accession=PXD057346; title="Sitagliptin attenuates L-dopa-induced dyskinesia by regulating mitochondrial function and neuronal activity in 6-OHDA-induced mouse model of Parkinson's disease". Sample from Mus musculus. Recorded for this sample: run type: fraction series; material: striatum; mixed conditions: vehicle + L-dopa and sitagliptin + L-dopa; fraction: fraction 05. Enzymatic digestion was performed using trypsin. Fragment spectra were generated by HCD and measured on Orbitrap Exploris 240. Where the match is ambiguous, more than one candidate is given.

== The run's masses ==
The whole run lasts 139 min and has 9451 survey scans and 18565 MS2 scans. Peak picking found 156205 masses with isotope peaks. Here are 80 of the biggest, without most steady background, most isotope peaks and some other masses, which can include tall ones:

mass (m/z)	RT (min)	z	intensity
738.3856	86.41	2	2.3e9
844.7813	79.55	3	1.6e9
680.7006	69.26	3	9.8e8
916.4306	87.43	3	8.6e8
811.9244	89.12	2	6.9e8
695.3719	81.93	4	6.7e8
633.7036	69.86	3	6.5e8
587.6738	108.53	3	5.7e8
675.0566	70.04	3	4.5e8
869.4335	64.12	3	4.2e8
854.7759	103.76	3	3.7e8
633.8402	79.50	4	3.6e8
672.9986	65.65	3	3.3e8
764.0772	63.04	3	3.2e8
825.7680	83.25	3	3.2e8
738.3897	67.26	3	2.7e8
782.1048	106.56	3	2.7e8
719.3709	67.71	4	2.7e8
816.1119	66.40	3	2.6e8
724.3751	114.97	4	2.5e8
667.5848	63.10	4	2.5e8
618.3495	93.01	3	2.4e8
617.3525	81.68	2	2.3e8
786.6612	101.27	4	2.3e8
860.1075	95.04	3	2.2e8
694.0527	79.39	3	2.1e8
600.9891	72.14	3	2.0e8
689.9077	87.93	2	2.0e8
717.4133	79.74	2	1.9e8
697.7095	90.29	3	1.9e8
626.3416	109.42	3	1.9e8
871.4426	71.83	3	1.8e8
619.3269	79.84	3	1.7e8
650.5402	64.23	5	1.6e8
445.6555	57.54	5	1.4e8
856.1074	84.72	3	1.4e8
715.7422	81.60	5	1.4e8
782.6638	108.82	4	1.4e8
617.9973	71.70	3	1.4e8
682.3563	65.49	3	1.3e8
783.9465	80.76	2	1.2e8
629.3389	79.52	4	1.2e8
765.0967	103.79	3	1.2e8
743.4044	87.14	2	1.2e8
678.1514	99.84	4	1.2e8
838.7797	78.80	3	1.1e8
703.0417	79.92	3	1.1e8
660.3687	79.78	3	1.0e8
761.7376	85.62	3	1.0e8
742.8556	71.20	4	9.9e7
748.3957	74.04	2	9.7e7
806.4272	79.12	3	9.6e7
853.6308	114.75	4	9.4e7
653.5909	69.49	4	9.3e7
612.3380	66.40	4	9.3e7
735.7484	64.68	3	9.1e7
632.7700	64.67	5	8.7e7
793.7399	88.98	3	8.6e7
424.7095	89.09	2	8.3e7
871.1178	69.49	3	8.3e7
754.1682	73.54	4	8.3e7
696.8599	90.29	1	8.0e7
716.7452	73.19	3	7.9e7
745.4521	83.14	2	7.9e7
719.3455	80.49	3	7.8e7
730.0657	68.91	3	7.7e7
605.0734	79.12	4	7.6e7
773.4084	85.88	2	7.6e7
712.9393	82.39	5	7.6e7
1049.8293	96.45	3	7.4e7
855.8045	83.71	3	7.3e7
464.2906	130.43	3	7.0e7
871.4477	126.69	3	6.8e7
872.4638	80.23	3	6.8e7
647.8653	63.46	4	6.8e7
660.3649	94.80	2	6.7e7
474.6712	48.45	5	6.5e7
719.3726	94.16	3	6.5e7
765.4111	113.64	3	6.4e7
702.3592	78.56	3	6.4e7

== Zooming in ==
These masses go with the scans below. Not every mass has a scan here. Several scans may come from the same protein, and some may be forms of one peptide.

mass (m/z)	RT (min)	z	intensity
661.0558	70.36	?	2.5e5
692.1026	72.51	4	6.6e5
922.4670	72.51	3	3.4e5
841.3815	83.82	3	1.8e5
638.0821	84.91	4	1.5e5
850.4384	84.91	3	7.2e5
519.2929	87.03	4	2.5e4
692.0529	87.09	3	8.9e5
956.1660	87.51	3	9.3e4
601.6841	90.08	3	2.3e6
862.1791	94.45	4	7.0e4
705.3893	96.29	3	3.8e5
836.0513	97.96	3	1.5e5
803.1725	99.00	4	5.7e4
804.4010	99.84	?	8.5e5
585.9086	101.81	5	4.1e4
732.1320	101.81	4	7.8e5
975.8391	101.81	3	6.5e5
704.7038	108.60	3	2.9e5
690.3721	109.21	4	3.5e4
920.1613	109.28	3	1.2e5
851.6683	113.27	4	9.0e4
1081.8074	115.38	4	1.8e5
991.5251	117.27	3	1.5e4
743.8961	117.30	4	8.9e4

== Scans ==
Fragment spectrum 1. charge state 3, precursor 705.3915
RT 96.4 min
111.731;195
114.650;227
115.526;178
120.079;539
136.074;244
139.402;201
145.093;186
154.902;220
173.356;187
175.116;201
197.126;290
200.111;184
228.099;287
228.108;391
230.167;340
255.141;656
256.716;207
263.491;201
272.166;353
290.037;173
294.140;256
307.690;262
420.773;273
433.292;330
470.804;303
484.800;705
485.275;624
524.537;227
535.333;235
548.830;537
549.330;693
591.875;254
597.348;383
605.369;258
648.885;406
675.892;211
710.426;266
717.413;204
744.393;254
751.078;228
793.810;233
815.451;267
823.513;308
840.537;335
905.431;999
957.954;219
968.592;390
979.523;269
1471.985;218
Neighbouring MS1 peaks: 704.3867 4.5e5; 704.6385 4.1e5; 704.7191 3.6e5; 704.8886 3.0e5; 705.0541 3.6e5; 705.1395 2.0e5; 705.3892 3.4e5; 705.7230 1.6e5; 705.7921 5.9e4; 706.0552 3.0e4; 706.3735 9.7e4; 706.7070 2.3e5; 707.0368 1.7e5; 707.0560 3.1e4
Candidate peptides:
- (+229.16)-VRELLQQISAFDNVPR [99%]
Peak assignments: {"120.079": "F immonium", "175.116": "y1", "197.126": "int VP", "230.167": "cleaved tag", "255.141": "y2-NH3", "272.166": "y2", "307.690": "b3++", "420.773": "b5++", "484.800": "b6++", "485.275": "y4", "548.830": "b7++", "549.330": "b7++ M+1", "597.348": "b3-NH3", "605.369": "b8++", "648.885": "b9++", "675.892": "b10-NH3++", "710.426": "b4-NH3", "815.451": "b12++", "823.513": "b5-NH3", "840.537": "b5", "905.431": "y8", "968.592": "b6"}

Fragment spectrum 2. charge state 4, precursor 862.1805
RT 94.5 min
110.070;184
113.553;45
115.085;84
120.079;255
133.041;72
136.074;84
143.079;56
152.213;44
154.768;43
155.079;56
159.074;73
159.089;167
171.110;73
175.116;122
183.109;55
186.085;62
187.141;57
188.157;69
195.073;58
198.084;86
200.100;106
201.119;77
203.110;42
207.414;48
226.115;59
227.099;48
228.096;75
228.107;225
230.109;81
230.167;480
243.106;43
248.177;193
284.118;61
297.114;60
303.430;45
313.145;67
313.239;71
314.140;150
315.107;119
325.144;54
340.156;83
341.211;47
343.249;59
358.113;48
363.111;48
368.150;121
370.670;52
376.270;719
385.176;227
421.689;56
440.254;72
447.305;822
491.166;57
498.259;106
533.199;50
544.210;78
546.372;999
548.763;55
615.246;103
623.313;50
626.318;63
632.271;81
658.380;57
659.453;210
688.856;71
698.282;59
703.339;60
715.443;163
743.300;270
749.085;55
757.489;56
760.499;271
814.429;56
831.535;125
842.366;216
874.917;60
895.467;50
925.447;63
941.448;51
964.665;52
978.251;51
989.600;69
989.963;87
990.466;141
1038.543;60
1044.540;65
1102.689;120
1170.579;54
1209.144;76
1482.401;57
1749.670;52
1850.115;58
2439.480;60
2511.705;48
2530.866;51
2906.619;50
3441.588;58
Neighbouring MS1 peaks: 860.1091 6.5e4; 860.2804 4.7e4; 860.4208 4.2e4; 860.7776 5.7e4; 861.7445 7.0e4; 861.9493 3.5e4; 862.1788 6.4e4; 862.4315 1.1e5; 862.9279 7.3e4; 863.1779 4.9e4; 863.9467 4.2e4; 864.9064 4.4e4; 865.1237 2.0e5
Candidate peptides:
- ANQAIQMAC(+57.02)QSLGEPGC(+57.02)TQAQVLSAATIVAK(+229.16) [90%]
Peak assignments: {"133.041": "C(cam) immonium", "186.085": "b2", "230.109": "int SAA", "230.167": "cleaved tag", "284.118": "int GEP", "297.114": "b3-NH3", "314.140": "b3", "315.107": "int PGC(+57.02)", "341.211": "int QVL", "363.111": "int MAC(+57.02)", "368.150": "b4-NH3", "376.270": "y1", "385.176": "b4", "447.305": "y2", "491.166": "int QMAC(+57.02)", "498.259": "b5", "544.210": "int PGC(+57.02)TQ", "546.372": "y3", "615.246": "int PGC(+57.02)TQA", "626.318": "b6", "659.453": "y4", "760.499": "y5", "831.535": "y6", "989.600": "y8", "1102.689": "y9"}

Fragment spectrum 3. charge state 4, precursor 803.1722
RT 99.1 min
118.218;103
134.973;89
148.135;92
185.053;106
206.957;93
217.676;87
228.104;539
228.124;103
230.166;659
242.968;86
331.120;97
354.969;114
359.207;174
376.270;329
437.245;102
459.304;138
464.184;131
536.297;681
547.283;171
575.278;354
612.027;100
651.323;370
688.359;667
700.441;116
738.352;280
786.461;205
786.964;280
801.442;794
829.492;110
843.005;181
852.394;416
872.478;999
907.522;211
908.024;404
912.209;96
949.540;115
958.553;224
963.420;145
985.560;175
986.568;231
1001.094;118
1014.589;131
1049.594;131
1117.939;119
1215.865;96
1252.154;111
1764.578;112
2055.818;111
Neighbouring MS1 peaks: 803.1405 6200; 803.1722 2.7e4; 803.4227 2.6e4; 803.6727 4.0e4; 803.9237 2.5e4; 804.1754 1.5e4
Candidate peptides:
- (+229.16)-ESELLALQTK(+229.16)LETLSN(+0.98)QNSDC(+57.02)K(+229.16) [70%]
- (+229.16)-ESELLALQTK(+229.16)LETLSNQNSDC(+57.02)K(+229.16) selected as M+1 [10%]
- (+229.16)-ESELLALQTK(+229.16)LETLSNQ(+0.98)NSDC(+57.02)K(+229.16) [10%]
Deamidation and a 13C precursor both add about 1 Da.
Peak assignments (first sequence): {"230.166": "cleaved tag", "331.120": "int SN(+0.98)Q", "359.207": "b1", "376.270": "y1", "459.304": "int TK(+229.16)", "536.297": "y2", "547.283": "a3", "575.278": "b3", "651.323": "y3", "688.359": "b4", "700.441": "int LQTK(+229.16)", "738.352": "y4", "786.461": "b10++", "786.964": "b10++ M+1", "801.442": "b5", "843.005": "b11++", "852.394": "y5", "872.478": "b6", "907.522": "b12++", "908.024": "b12++ M+1", "949.540": "b13-NH3++", "963.420": "y6-NH3", "985.560": "b7", "1014.589": "b14++", "1049.594": "b15-NH3++"}

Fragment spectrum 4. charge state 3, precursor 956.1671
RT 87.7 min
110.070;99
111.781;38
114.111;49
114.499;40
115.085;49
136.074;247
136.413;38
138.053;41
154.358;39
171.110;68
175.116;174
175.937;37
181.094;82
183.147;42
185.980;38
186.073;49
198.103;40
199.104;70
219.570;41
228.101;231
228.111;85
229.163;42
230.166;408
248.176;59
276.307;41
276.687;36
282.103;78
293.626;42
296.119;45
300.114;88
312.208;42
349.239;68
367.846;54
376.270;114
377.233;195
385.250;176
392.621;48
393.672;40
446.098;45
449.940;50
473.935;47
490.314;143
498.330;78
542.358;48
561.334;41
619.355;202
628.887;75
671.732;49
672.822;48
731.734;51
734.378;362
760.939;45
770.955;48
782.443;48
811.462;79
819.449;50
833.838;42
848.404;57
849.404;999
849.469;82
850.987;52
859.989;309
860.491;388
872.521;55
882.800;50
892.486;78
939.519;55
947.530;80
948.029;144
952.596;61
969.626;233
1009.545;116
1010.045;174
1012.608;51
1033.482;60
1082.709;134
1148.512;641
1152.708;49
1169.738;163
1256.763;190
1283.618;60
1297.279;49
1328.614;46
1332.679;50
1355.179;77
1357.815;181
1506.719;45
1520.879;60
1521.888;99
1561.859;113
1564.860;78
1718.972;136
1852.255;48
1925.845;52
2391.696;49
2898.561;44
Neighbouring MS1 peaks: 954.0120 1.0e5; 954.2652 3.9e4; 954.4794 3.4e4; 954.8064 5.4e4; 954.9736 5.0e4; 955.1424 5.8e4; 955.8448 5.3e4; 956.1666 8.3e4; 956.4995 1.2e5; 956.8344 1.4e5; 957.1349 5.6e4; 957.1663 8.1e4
Candidate peptides:
- (+229.16)-FLEDDPSDPTYTSSLGGK(+229.16)IPIR [99%]
Peak assignments: {"136.074": "Y immonium", "171.110": "int LG", "175.116": "y1", "181.094": "int PT-H2O", "199.104": "int PT", "230.166": "cleaved tag", "282.103": "int DPS-H2O", "300.114": "int DPS", "349.239": "a1", "377.233": "b1", "385.250": "y3", "490.314": "b2", "498.330": "y4", "619.355": "b3", "628.887": "y10++", "734.378": "b4", "760.939": "y12++", "811.462": "y13++", "849.404": "b5", "850.987": "y14-H2O++", "859.989": "y14++", "860.491": "y14++ M+1", "952.596": "y7-NH3", "969.626": "y7", "1009.545": "y17++", "1010.045": "y17++ M+1", "1033.482": "b7", "1082.709": "y8", "1148.512": "b8", "1152.708": "y9-NH3", "1169.738": "y9", "1256.763": "y10", "1357.815": "y11", "1520.879": "y12", "1521.888": "y12 M+1", "1718.972": "y14"}

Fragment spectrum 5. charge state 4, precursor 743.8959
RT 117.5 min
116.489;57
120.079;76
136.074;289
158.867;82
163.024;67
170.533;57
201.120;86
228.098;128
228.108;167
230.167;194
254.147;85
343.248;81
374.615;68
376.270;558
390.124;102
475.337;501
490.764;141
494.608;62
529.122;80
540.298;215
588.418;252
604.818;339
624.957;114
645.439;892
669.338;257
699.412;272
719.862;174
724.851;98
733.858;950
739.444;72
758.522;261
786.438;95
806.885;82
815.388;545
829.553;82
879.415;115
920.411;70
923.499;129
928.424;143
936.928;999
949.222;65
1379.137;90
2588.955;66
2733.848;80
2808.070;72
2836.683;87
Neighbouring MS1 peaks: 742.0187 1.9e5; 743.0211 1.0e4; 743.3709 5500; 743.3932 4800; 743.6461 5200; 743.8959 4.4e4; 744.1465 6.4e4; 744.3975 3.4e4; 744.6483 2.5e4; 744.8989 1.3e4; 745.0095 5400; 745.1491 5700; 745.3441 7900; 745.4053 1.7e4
Candidate peptides:
- (+229.16)-ILQN(+0.98)SHGVEEEYQDLASALGLVK(+229.16) [85%]
- (+229.16)-ILQ(+0.98)NSHGVEEEYQDLASALGLVK(+229.16) [10%]
Localization is not certain.
Peak assignments (first sequence): {"136.074": "Y immonium", "230.167": "cleaved tag", "343.248": "b1", "376.270": "y1", "475.337": "y2", "490.764": "b7++", "540.298": "b8++", "588.418": "y3", "604.818": "b9++", "645.439": "y4", "669.338": "b10++", "699.412": "b4", "724.851": "b11-H2O++", "733.858": "b11++", "758.522": "y5", "786.438": "b5", "815.388": "b12++", "829.553": "y6", "879.415": "b13++", "923.499": "b6", "928.424": "b14-NH3++", "936.928": "b14++"}

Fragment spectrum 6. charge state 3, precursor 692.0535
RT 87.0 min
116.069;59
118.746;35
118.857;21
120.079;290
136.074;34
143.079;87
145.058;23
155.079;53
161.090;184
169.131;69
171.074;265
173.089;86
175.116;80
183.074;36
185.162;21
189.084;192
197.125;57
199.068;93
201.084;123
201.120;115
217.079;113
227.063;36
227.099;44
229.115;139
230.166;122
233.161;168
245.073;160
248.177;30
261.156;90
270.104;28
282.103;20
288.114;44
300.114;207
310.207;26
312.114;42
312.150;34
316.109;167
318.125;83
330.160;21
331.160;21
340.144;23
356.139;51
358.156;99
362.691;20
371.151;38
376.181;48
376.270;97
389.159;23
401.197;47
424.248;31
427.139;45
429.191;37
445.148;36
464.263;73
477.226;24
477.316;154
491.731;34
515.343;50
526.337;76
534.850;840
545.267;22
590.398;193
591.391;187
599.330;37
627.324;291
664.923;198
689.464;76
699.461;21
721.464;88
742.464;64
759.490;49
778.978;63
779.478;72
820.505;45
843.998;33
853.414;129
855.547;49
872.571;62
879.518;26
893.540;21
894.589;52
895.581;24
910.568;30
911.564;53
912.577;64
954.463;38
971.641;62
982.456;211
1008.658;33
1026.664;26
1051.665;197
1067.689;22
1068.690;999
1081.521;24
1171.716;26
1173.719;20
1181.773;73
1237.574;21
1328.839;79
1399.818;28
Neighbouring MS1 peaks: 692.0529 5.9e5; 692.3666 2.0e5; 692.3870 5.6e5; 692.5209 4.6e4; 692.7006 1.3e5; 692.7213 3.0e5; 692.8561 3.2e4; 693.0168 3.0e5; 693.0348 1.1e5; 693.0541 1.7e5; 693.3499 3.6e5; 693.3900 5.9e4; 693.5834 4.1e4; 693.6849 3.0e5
Candidate peptides:
- TSEAEDIFIPVLNIK(+229.16)R [99%]
Peak assignments: {"120.079": "F immonium", "161.090": "a2", "169.131": "int PV-CO", "171.074": "b2-H2O", "173.089": "int EA-CO", "175.116": "y1", "183.074": "int EA-H2O", "189.084": "b2", "197.125": "int PV", "199.068": "int SE-H2O", "201.084": "int EA", "201.120": "int DI-CO", "217.079": "int SE", "227.063": "int ED-H2O", "229.115": "int DI", "230.166": "cleaved tag", "233.161": "int IF-CO", "245.073": "int ED", "261.156": "int IF", "270.104": "int SEA-H2O", "288.114": "int SEA", "300.114": "b3-H2O", "310.207": "int IPV", "316.109": "int AED", "318.125": "b3", "340.144": "int EDI-H2O", "358.156": "int EDI", "371.151": "b4-H2O", "376.181": "int DIF", "389.159": "b4", "424.248": "int PVLN", "429.191": "int AEDI", "445.148": "int EAED", "515.343": "y2-NH3", "526.337": "y7-NH3++", "534.850": "y7++", "591.391": "y8++", "664.923": "y9++", "721.464": "y10++", "742.464": "y4-NH3", "759.490": "y4", "778.978": "y11++", "779.478": "y11++ M+1", "855.547": "y5-NH3", "872.571": "y5", "971.641": "y6", "1051.665": "y7-NH3", "1068.690": "y7", "1181.773": "y8", "1328.839": "y9"}

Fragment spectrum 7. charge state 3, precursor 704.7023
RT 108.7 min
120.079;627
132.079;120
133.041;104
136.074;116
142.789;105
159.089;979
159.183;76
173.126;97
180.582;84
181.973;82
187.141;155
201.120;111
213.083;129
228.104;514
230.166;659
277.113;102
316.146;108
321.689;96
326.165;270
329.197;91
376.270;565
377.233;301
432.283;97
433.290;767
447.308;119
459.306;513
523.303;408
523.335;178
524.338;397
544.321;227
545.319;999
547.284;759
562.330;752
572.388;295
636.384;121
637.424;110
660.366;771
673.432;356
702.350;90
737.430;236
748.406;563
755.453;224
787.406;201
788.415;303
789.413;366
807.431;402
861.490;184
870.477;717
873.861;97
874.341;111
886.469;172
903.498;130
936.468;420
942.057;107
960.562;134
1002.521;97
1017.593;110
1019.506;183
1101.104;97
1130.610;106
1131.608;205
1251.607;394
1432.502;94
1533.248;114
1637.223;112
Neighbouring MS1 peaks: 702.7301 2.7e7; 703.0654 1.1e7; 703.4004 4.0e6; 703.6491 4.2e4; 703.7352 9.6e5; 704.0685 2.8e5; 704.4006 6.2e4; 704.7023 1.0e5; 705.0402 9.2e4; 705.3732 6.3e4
Candidate peptides:
- (+229.16)-FPAPLDMSTWTIM(+15.99)K(+229.16) [99%]
Peak assignments: {"120.079": "F immonium", "159.089": "W immonium", "230.166": "cleaved tag", "326.165": "int PLD", "376.270": "y1", "377.233": "b1", "459.306": "y2-CH4SO", "523.303": "y2", "545.319": "b3", "572.388": "y3-CH4SO", "636.384": "y3", "673.432": "y4-CH4SO", "737.430": "y4", "755.453": "b5", "870.477": "b6"}

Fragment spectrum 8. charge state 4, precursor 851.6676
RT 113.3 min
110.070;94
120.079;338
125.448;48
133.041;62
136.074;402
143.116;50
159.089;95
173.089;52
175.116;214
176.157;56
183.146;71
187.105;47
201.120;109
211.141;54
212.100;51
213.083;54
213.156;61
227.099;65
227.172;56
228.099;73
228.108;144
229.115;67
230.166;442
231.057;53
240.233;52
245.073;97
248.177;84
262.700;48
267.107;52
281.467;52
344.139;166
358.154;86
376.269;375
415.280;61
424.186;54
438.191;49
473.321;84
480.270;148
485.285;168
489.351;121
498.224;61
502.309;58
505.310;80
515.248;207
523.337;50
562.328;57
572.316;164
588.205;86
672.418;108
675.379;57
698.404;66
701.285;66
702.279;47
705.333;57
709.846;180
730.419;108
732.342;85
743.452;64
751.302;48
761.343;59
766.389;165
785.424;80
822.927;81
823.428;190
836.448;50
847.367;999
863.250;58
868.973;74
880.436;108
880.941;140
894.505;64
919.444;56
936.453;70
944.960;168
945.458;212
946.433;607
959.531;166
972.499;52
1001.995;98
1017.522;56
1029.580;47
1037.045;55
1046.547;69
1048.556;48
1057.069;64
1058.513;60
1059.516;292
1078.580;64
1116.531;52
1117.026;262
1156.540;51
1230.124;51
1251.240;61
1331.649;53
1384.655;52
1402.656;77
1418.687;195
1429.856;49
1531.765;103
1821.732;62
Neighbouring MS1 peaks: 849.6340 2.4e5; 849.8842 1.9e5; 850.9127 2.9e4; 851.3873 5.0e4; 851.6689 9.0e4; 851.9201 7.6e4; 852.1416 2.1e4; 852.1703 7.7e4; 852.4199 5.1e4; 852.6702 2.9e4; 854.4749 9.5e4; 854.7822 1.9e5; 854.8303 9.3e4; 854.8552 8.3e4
Candidate peptides:
- (+229.16)-PSASC(+57.02)DVLLDDIEDIISQEDSK(+229.16)PQDR [99%]
Peak assignments: {"133.041": "C(cam) immonium", "175.116": "y1", "230.166": "cleaved tag", "344.139": "int LDD", "358.154": "int DIE", "480.270": "y6++", "485.285": "b3", "498.224": "y4-NH3", "515.248": "y4", "572.316": "b4", "709.846": "y10++", "732.342": "b5", "766.389": "y11++", "822.927": "y12++", "847.367": "b6", "880.436": "y13++", "880.941": "y13++ M+1", "936.453": "y14-NH3++", "944.960": "y14++", "945.458": "y14++ M+1", "946.433": "b7", "959.531": "y6", "1059.516": "b8", "1116.531": "y17++", "1331.649": "y9", "1402.656": "b11", "1418.687": "y10", "1531.765": "y11"}

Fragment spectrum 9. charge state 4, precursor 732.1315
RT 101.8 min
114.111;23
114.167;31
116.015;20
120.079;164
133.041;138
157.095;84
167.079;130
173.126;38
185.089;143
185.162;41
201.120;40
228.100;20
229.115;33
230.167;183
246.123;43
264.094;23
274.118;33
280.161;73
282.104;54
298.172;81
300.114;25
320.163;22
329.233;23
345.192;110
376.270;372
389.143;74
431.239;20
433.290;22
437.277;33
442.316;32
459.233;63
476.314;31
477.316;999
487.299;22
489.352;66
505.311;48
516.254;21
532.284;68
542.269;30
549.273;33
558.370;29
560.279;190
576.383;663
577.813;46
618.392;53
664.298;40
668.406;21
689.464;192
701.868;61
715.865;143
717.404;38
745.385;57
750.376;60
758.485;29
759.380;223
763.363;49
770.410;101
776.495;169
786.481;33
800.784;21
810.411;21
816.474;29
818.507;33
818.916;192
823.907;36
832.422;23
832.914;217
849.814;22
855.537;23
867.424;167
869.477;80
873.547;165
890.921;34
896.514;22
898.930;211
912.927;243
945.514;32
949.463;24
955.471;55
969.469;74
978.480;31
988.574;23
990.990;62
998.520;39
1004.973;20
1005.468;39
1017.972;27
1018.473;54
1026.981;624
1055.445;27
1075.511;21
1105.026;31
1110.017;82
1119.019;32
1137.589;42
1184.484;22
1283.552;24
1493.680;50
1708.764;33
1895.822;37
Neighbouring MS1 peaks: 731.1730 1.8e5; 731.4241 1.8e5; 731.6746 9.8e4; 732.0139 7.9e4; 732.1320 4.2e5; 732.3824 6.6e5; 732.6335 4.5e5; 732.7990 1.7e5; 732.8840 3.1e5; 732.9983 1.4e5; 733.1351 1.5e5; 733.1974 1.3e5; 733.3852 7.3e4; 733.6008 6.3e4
Candidate peptides:
- (+229.16)-DNTPLVERFESFC(+57.02)LDPSLVTK(+229.16) [99%]
Peak assignments: {"120.079": "F immonium", "133.041": "C(cam) immonium", "157.095": "int PS-CO", "167.079": "int PS-H2O", "173.126": "int SL-CO", "185.089": "int PS", "201.120": "int SL", "229.115": "int VE", "230.167": "cleaved tag", "246.123": "int C(+57.02)L-CO", "274.118": "int C(+57.02)L", "280.161": "int PSL-H2O", "282.104": "int DPS-H2O", "298.172": "int PSL", "300.114": "int DPS", "345.192": "b1", "376.270": "y1", "389.143": "int C(+57.02)LD", "431.239": "a2", "437.277": "y6++", "459.233": "b2", "477.316": "y2", "532.284": "a3", "542.269": "b3-H2O", "558.370": "y3-H2O", "560.279": "b3", "576.383": "y3", "577.813": "b8++", "689.464": "y4", "715.865": "b10++", "750.376": "b11-H2O++", "758.485": "y5-H2O", "759.380": "b11++", "770.410": "b5", "776.495": "y5", "823.907": "b12-H2O++", "832.914": "b12++", "855.537": "y6-H2O", "869.477": "b6", "873.547": "y6", "912.927": "b13++", "969.469": "b14++", "988.574": "y7", "998.520": "b7", "1017.972": "b15-H2O++", "1018.473": "b15-NH3++", "1026.981": "b15++", "1075.511": "b16++", "1110.017": "b17-H2O++", "1119.019": "b17++", "1137.589": "b8-NH3"}

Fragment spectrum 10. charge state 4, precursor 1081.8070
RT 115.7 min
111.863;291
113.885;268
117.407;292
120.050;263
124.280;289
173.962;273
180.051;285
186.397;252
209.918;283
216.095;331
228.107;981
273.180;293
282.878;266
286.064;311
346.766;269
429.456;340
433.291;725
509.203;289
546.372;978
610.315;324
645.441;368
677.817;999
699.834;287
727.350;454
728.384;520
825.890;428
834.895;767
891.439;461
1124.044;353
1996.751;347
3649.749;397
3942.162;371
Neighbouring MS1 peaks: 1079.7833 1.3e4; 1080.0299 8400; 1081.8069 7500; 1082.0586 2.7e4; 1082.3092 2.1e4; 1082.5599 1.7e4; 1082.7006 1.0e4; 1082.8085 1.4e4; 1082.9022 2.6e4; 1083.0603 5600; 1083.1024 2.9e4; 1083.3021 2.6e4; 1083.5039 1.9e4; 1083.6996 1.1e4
Candidate peptides:
- (+229.16)-M(+15.99)IHTPDADLDVTNILQADEPTTLATNTLDLNSVLGK(+229.16) [60%]
Peak assignments: {"216.095": "int TN", "433.291": "y2", "546.372": "y3", "645.441": "y4", "677.817": "b10++", "727.350": "b11++", "728.384": "b4", "825.890": "b13-H2O++", "834.895": "b13++", "891.439": "b14++"}

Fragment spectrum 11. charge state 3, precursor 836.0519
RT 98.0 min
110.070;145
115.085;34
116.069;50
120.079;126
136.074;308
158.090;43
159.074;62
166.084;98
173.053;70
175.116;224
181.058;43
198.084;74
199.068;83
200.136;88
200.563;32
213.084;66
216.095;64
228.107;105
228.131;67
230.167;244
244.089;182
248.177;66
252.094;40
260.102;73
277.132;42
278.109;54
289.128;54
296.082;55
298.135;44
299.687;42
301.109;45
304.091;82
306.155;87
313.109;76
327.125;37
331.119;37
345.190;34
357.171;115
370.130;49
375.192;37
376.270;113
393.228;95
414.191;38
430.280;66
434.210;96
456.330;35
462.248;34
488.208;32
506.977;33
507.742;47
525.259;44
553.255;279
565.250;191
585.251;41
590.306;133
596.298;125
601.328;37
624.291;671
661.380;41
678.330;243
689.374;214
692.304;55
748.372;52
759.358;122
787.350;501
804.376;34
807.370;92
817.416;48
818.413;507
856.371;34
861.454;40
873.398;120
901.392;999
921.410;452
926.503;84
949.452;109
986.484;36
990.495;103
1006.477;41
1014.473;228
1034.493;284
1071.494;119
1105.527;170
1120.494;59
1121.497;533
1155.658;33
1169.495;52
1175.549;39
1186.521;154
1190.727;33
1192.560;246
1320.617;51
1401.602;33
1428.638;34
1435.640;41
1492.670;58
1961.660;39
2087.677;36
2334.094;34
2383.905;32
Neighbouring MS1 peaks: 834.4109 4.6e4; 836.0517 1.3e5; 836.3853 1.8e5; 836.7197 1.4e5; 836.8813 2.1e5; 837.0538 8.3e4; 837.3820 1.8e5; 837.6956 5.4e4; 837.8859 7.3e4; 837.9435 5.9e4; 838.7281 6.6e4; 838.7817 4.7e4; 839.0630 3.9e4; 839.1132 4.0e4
Candidate peptides:
- (+229.16)-YC(+57.02)AYNIGDQSAINELMQMR [99%]
Peak assignments: {"136.074": "Y immonium", "158.090": "y1-NH3", "159.074": "int SA", "173.053": "int GD", "175.116": "y1", "198.084": "int QS-H2O", "200.136": "int NI-CO", "216.095": "int QS", "228.131": "int NI", "230.167": "cleaved tag", "244.089": "int DQ", "260.102": "int MQ", "278.109": "int YN", "289.128": "y2-NH3", "301.109": "int GDQ", "306.155": "y2", "313.109": "int DQS-H2O", "331.119": "int DQS", "357.171": "int INE", "393.228": "b1", "414.191": "int IGDQ", "434.210": "y3", "488.208": "int NELM", "525.259": "a2", "553.255": "b2", "565.250": "y4", "596.298": "a3", "624.291": "b3", "678.330": "y5", "759.358": "a4", "787.350": "b4", "807.370": "y6", "873.398": "a5", "901.392": "b5", "921.410": "y7", "986.484": "a6", "1014.473": "b6", "1034.493": "y8", "1071.494": "b7", "1105.527": "y9", "1169.495": "b8-NH3", "1186.521": "b8", "1192.560": "y10", "1320.617": "y11", "1401.602": "b10", "1435.640": "y12", "1492.670": "y13"}
Looks chimeric with: (+229.16)-TVC(+57.02)VEMGDVESAF (2+, m/z 836.88): y1 166.084, b2 430.280, b3 590.306, b4 689.374, b5 818.413, b6 949.452, b7 1006.477, b8 1121.497

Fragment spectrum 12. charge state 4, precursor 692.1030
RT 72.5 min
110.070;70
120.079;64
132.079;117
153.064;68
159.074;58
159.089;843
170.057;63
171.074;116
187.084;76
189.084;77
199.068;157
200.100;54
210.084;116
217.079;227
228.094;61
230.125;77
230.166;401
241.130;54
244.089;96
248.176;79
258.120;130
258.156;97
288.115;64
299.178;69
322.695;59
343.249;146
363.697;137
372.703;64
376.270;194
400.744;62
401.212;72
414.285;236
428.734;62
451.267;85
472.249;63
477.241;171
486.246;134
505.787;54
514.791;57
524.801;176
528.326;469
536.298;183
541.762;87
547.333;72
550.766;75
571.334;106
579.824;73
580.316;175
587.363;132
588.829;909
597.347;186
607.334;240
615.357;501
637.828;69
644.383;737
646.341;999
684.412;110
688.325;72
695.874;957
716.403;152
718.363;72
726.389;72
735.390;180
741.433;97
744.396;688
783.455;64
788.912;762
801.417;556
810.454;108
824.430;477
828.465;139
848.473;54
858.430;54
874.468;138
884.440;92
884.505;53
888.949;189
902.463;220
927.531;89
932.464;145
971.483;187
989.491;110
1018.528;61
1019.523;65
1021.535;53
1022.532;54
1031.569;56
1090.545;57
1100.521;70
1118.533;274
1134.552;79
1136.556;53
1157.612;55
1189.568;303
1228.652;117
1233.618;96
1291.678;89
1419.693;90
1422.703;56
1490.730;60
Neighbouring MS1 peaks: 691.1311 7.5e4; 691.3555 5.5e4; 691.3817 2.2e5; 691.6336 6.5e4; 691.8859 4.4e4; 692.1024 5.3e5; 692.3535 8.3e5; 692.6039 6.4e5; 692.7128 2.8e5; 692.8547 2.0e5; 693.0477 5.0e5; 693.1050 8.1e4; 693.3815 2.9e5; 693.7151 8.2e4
Candidate peptides:
- (+229.16)-LANSEGTSEAWVDQFTRPGNK(+229.16) [99%]
Peak assignments: {"120.079": "F immonium", "159.074": "int GT", "159.089": "W immonium", "171.074": "int TS-H2O", "189.084": "int TS", "199.068": "int SE-H2O", "217.079": "int SE", "230.125": "int AW-CO", "230.166": "cleaved tag", "244.089": "int DQ", "258.120": "int AW", "288.115": "int EGT", "322.695": "y4++", "343.249": "b1", "376.270": "y1", "400.744": "y5++", "414.285": "b2", "451.267": "y6++", "524.801": "y7++", "528.326": "b3", "547.333": "y3", "579.824": "y8-H2O++", "580.316": "y8-NH3++", "587.363": "a4", "588.829": "y8++", "597.347": "b4-H2O", "615.357": "b4", "637.828": "y9-NH3++", "644.383": "y4", "646.341": "y9++", "695.874": "y10++", "716.403": "a5", "726.389": "b5-H2O", "744.396": "b5", "783.455": "y5-NH3", "788.912": "y11++", "801.417": "b6", "824.430": "y12++", "874.468": "a7", "884.505": "y6-NH3", "888.949": "y13++", "902.463": "b7", "932.464": "y14++", "971.483": "b8-H2O", "989.491": "b8", "1031.569": "y7-NH3", "1090.545": "a9", "1100.521": "b9-H2O", "1118.533": "b9", "1189.568": "b10", "1291.678": "y9"}

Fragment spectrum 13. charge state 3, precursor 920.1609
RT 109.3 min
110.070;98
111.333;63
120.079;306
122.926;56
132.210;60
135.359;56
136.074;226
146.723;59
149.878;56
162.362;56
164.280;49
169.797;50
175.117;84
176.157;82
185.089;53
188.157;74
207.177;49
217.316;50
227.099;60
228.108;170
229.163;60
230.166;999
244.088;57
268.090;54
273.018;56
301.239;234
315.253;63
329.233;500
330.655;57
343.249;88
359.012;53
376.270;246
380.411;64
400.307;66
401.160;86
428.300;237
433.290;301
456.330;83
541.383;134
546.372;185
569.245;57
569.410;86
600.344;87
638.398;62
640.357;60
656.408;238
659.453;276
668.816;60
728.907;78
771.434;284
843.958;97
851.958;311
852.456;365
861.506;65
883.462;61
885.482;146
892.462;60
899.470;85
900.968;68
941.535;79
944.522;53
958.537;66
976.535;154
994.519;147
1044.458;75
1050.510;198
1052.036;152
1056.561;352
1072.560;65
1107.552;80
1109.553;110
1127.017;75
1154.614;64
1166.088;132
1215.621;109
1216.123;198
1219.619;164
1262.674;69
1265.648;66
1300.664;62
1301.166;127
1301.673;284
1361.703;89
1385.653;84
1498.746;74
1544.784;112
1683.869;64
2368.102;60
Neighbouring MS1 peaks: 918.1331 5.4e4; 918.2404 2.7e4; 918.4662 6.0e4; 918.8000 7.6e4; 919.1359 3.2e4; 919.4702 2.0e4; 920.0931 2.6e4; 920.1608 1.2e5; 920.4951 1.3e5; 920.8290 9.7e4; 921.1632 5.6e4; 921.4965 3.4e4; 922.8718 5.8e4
Candidate peptides:
- (+229.16)-VVLDDK(+42.01)DYFLFRDSDILGK(+229.16) [90%]
Peak assignments: {"120.079": "F immonium", "136.074": "Y immonium", "230.166": "cleaved tag", "301.239": "a1", "329.233": "b1", "376.270": "y1", "400.307": "a2", "401.160": "int DDK(+42.01)", "428.300": "b2", "433.290": "y2", "541.383": "b3", "546.372": "y3", "638.398": "b4-H2O", "640.357": "y9++", "656.408": "b4", "659.453": "y4", "771.434": "b5", "851.958": "y12++", "852.456": "y12++ M+1", "861.506": "y6", "883.462": "b12-NH3++", "941.535": "b6", "976.535": "y7", "994.519": "y14++", "1050.510": "b15++", "1052.036": "y15++", "1056.561": "b7", "1109.553": "y16++", "1166.088": "y17++", "1215.621": "y18++", "1216.123": "y18++ M+1", "1219.619": "b8", "1262.674": "y9-NH3"}

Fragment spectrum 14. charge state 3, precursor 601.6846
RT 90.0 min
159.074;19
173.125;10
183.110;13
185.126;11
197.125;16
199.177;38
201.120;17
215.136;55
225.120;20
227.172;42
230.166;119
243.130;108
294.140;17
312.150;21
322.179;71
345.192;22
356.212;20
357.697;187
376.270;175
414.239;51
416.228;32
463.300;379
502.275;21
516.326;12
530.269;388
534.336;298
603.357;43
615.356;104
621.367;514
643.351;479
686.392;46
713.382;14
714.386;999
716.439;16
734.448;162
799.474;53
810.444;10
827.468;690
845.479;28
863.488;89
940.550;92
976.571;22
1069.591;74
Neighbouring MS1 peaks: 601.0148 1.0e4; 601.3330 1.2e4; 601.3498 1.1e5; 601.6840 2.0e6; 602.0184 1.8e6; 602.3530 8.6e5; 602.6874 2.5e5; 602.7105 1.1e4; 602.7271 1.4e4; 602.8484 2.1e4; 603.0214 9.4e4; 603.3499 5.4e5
Candidate peptides:
- (+229.16)-DANIALLELSASK(+229.16) [99%]
Peak assignments: {"159.074": "int SA", "173.125": "int LS-CO", "183.110": "int LS-H2O", "185.126": "int IA", "199.177": "int LL-CO", "201.120": "int LS", "215.136": "int LE-CO", "225.120": "int LE-H2O", "227.172": "int LL", "230.166": "cleaved tag", "243.130": "int LE", "345.192": "b1", "356.212": "int LLE", "376.270": "y1", "416.228": "b2", "463.300": "y2", "502.275": "a3", "516.326": "y3-H2O", "530.269": "b3", "534.336": "y3", "603.357": "y4-H2O", "615.356": "a4", "621.367": "y4", "643.351": "b4", "686.392": "a5", "714.386": "b5", "716.439": "y5-H2O", "734.448": "y5", "799.474": "a6", "810.444": "b6-NH3", "827.468": "b6", "845.479": "y6-H2O", "863.488": "y6", "940.550": "b7", "976.571": "y7", "1069.591": "b8"}

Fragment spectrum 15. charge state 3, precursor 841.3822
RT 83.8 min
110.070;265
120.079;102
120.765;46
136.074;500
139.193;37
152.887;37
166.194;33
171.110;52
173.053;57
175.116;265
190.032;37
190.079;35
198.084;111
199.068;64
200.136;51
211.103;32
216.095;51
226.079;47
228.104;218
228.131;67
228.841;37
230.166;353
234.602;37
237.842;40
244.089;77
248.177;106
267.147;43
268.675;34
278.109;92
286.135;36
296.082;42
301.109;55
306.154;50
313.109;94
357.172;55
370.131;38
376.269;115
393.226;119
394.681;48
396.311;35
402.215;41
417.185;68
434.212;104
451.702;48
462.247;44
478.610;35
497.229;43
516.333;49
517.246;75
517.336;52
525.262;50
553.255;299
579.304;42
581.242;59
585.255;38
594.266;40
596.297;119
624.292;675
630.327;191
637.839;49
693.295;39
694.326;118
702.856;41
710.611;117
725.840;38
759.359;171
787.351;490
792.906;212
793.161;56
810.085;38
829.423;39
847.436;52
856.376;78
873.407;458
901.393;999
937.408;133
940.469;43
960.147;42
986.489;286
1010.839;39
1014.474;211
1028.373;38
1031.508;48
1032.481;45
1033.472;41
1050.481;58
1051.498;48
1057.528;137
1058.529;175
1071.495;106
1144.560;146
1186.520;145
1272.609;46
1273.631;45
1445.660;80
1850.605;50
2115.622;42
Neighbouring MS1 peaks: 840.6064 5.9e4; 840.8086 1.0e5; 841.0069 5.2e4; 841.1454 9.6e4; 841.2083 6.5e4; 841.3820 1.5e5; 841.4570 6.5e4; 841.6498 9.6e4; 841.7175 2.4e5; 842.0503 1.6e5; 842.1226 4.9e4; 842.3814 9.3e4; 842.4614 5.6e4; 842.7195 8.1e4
Compared with scan 11, the neutral mass is about 15.99 Da heavier. The peaks in common include scan 11's b4, b5, b6, b7, b8, y1, y2 and y3. Moved by the same mass: that scan's y4 to 581.242, y5 to 694.326, y7 to 937.408, y8 to 1050.481.
Candidate peptides:
- (+229.16)-YC(+57.02)AYNIGDQSAINELM(+15.99)QMR [99%]
Peak assignments: {"136.074": "Y immonium", "171.110": "int IG", "173.053": "int GD", "175.116": "y1", "198.084": "int QS-H2O", "200.136": "int NI-CO", "216.095": "int QS", "228.131": "int NI", "230.166": "cleaved tag", "244.089": "int DQ", "278.109": "int YN", "286.135": "int IGD", "301.109": "int GDQ", "306.154": "y2", "357.172": "int INE", "393.226": "b1", "417.185": "y3-NH3", "434.212": "y3", "517.246": "y4-CH4SO", "525.262": "a2", "553.255": "b2", "581.242": "y4", "596.297": "a3", "624.292": "b3", "630.327": "y5-CH4SO", "694.326": "y5", "759.359": "a4", "787.351": "b4", "873.407": "y7-CH4SO", "901.393": "b5", "937.408": "y7", "986.489": "y8-CH4SO", "1014.474": "b6", "1032.481": "y8-H2O", "1033.472": "y8-NH3", "1050.481": "y8", "1057.528": "y9-CH4SO", "1058.529": "y9-CH4SO M+1", "1071.495": "b7", "1144.560": "y10-CH4SO", "1186.520": "b8", "1272.609": "y11-CH4SO"}

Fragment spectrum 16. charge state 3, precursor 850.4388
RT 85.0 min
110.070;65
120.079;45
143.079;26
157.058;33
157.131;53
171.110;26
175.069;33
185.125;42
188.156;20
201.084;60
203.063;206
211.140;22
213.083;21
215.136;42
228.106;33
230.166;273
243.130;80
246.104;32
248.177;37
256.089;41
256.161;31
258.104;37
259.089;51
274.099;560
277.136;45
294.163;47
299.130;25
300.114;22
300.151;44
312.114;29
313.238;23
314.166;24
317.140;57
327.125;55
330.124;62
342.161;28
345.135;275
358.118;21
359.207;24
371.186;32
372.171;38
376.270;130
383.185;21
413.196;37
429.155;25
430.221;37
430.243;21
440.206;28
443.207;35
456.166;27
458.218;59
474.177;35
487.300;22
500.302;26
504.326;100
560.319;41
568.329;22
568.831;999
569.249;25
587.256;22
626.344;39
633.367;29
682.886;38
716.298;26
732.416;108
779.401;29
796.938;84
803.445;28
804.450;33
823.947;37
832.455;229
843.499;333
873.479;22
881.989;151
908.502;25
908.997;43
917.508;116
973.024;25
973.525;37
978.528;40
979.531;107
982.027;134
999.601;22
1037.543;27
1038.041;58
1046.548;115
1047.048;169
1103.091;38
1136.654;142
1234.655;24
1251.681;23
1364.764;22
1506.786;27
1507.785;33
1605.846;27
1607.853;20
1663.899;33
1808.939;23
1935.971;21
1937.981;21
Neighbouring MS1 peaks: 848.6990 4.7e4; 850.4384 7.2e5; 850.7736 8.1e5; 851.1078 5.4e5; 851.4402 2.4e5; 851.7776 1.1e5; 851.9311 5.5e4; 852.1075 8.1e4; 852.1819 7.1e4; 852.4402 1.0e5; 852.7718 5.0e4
Candidate peptides:
- SDAALEEAVAEVLDHRPIEQK(+229.16) [99%]
Peak assignments: {"110.070": "H immonium", "143.079": "int AA", "157.131": "int AL-CO", "171.110": "int AV", "175.069": "a2", "185.125": "int AL", "201.084": "int EA", "203.063": "b2", "211.140": "int PI", "215.136": "int LE-CO", "230.166": "cleaved tag", "243.130": "int LE", "246.104": "a3", "256.089": "b3-H2O", "256.161": "int AAL", "258.104": "int EQ", "259.089": "int EE", "274.099": "b3", "294.163": "int HR", "300.151": "int EAV", "312.114": "int EEA-H2O", "314.166": "int ALE", "317.140": "a4", "327.125": "b4-H2O", "330.124": "int EEA", "345.135": "b4", "371.186": "int IEQ", "372.171": "int LEE", "376.270": "y1", "430.221": "a5", "440.206": "b5-H2O", "443.207": "int ALEE", "458.218": "b5", "487.300": "y2-NH3", "500.302": "y6++", "504.326": "y2", "560.319": "y7-NH3++", "568.831": "y7++", "569.249": "b6-H2O", "587.256": "b6", "626.344": "y8++", "633.367": "y3", "682.886": "y9++", "716.298": "b7", "732.416": "y10++", "796.938": "y11++", "823.947": "y12-NH3++", "832.455": "y12++", "843.499": "y5", "873.479": "y13-NH3++", "881.989": "y13++", "908.502": "y14-H2O++", "908.997": "y14-NH3++", "917.508": "y14++", "973.024": "y15-H2O++", "973.525": "y15-H2O++ M+1", "982.027": "y15++", "999.601": "y6", "1037.543": "y16-H2O++", "1038.041": "y16-NH3++", "1046.548": "y16++", "1047.048": "y16++ M+1", "1103.091": "y17++", "1136.654": "y7", "1234.655": "y8-NH3", "1251.681": "y8", "1364.764": "y9", "1663.899": "y12"}

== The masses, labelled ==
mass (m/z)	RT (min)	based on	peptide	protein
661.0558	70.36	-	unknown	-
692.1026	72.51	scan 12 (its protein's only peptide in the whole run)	(+229.16)-LANSEGTSEAWVDQFTRPGNK(+229.16)	a variant or close relative of Pex5 (rests on one peptide)
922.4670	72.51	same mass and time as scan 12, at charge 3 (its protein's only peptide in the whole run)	(+229.16)-LANSEGTSEAWVDQFTRPGNK(+229.16)	a variant or close relative of Pex5 (rests on one peptide)
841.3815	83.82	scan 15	(+229.16)-YC(+57.02)AYNIGDQSAINELM(+15.99)QMR	Srp68
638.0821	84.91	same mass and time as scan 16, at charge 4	SDAALEEAVAEVLDHRPIEQK(+229.16)	Prune1
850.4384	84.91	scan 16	SDAALEEAVAEVLDHRPIEQK(+229.16)	Prune1
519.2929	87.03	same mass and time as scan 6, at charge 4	TSEAEDIFIPVLNIK(+229.16)R	Prune1
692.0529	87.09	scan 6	TSEAEDIFIPVLNIK(+229.16)R	Prune1
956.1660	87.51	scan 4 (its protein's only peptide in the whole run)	(+229.16)-FLEDDPSDPTYTSSLGGK(+229.16)IPIR	Ephb3 (rests on one peptide)
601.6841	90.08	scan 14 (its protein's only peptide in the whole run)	(+229.16)-DANIALLELSASK(+229.16)	Erc2 (rests on one peptide)
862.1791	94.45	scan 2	ANQAIQMAC(+57.02)QSLGEPGC(+57.02)TQAQVLSAATIVAK(+229.16)	Tln1
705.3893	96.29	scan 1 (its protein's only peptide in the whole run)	(+229.16)-VRELLQQISAFDNVPR	Lyar (rests on one peptide)
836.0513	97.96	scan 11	(+229.16)-YC(+57.02)AYNIGDQSAINELMQMR	Srp68
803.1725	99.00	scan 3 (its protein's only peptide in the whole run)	(+229.16)-ESELLALQTK(+229.16)LETLSN(+0.98)QNSDC(+57.02)K(+229.16) (uncertain)	Erc2 (rests on one peptide)
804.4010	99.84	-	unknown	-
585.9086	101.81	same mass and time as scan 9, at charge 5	(+229.16)-DNTPLVERFESFC(+57.02)LDPSLVTK(+229.16)	Srp68
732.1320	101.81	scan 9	(+229.16)-DNTPLVERFESFC(+57.02)LDPSLVTK(+229.16)	Srp68
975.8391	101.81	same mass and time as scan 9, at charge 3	(+229.16)-DNTPLVERFESFC(+57.02)LDPSLVTK(+229.16)	Srp68
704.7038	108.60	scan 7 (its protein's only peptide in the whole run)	(+229.16)-FPAPLDMSTWTIM(+15.99)K(+229.16)	Slc25a40 (rests on one peptide)
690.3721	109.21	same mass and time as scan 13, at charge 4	(+229.16)-VVLDDK(+42.01)DYFLFRDSDILGK(+229.16)	Hspe1
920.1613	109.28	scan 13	(+229.16)-VVLDDK(+42.01)DYFLFRDSDILGK(+229.16)	Hspe1
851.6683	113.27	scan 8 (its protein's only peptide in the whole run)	(+229.16)-PSASC(+57.02)DVLLDDIEDIISQEDSK(+229.16)PQDR	Cdkal1 (rests on one peptide)
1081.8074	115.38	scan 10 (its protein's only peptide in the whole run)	(+229.16)-M(+15.99)IHTPDADLDVTNILQADEPTTLATNTLDLNSVLGK(+229.16) (uncertain)	Aimp2, if the peptide is right (rests on one peptide)
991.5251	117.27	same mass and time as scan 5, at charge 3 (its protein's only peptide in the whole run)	(+229.16)-ILQN(+0.98)SHGVEEEYQDLASALGLVK(+229.16) (site uncertain)	Arhgef2 (rests on one peptide)
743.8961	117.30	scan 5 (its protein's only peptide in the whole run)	(+229.16)-ILQN(+0.98)SHGVEEEYQDLASALGLVK(+229.16) (site uncertain)	Arhgef2 (rests on one peptide)

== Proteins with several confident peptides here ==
- Scans 3 and 14: 2 peptides of ERC protein 2 (Erc2, Q6PH08). These scans cover residues 447-468 and 867-879 of its 957 residues.
- Scans 6 and 16: 2 peptides of Exopolyphosphatase PRUNE1 (Prune1, Q8BIW1). These scans cover residues 45-60 and 113-133 of its 454 residues.
- Scans 9, 11 and 15: 2 peptides of Signal recognition particle subunit SRP68 (Srp68, Q8BMA6). These scans cover residues 245-263 and 548-568 of its 625 residues.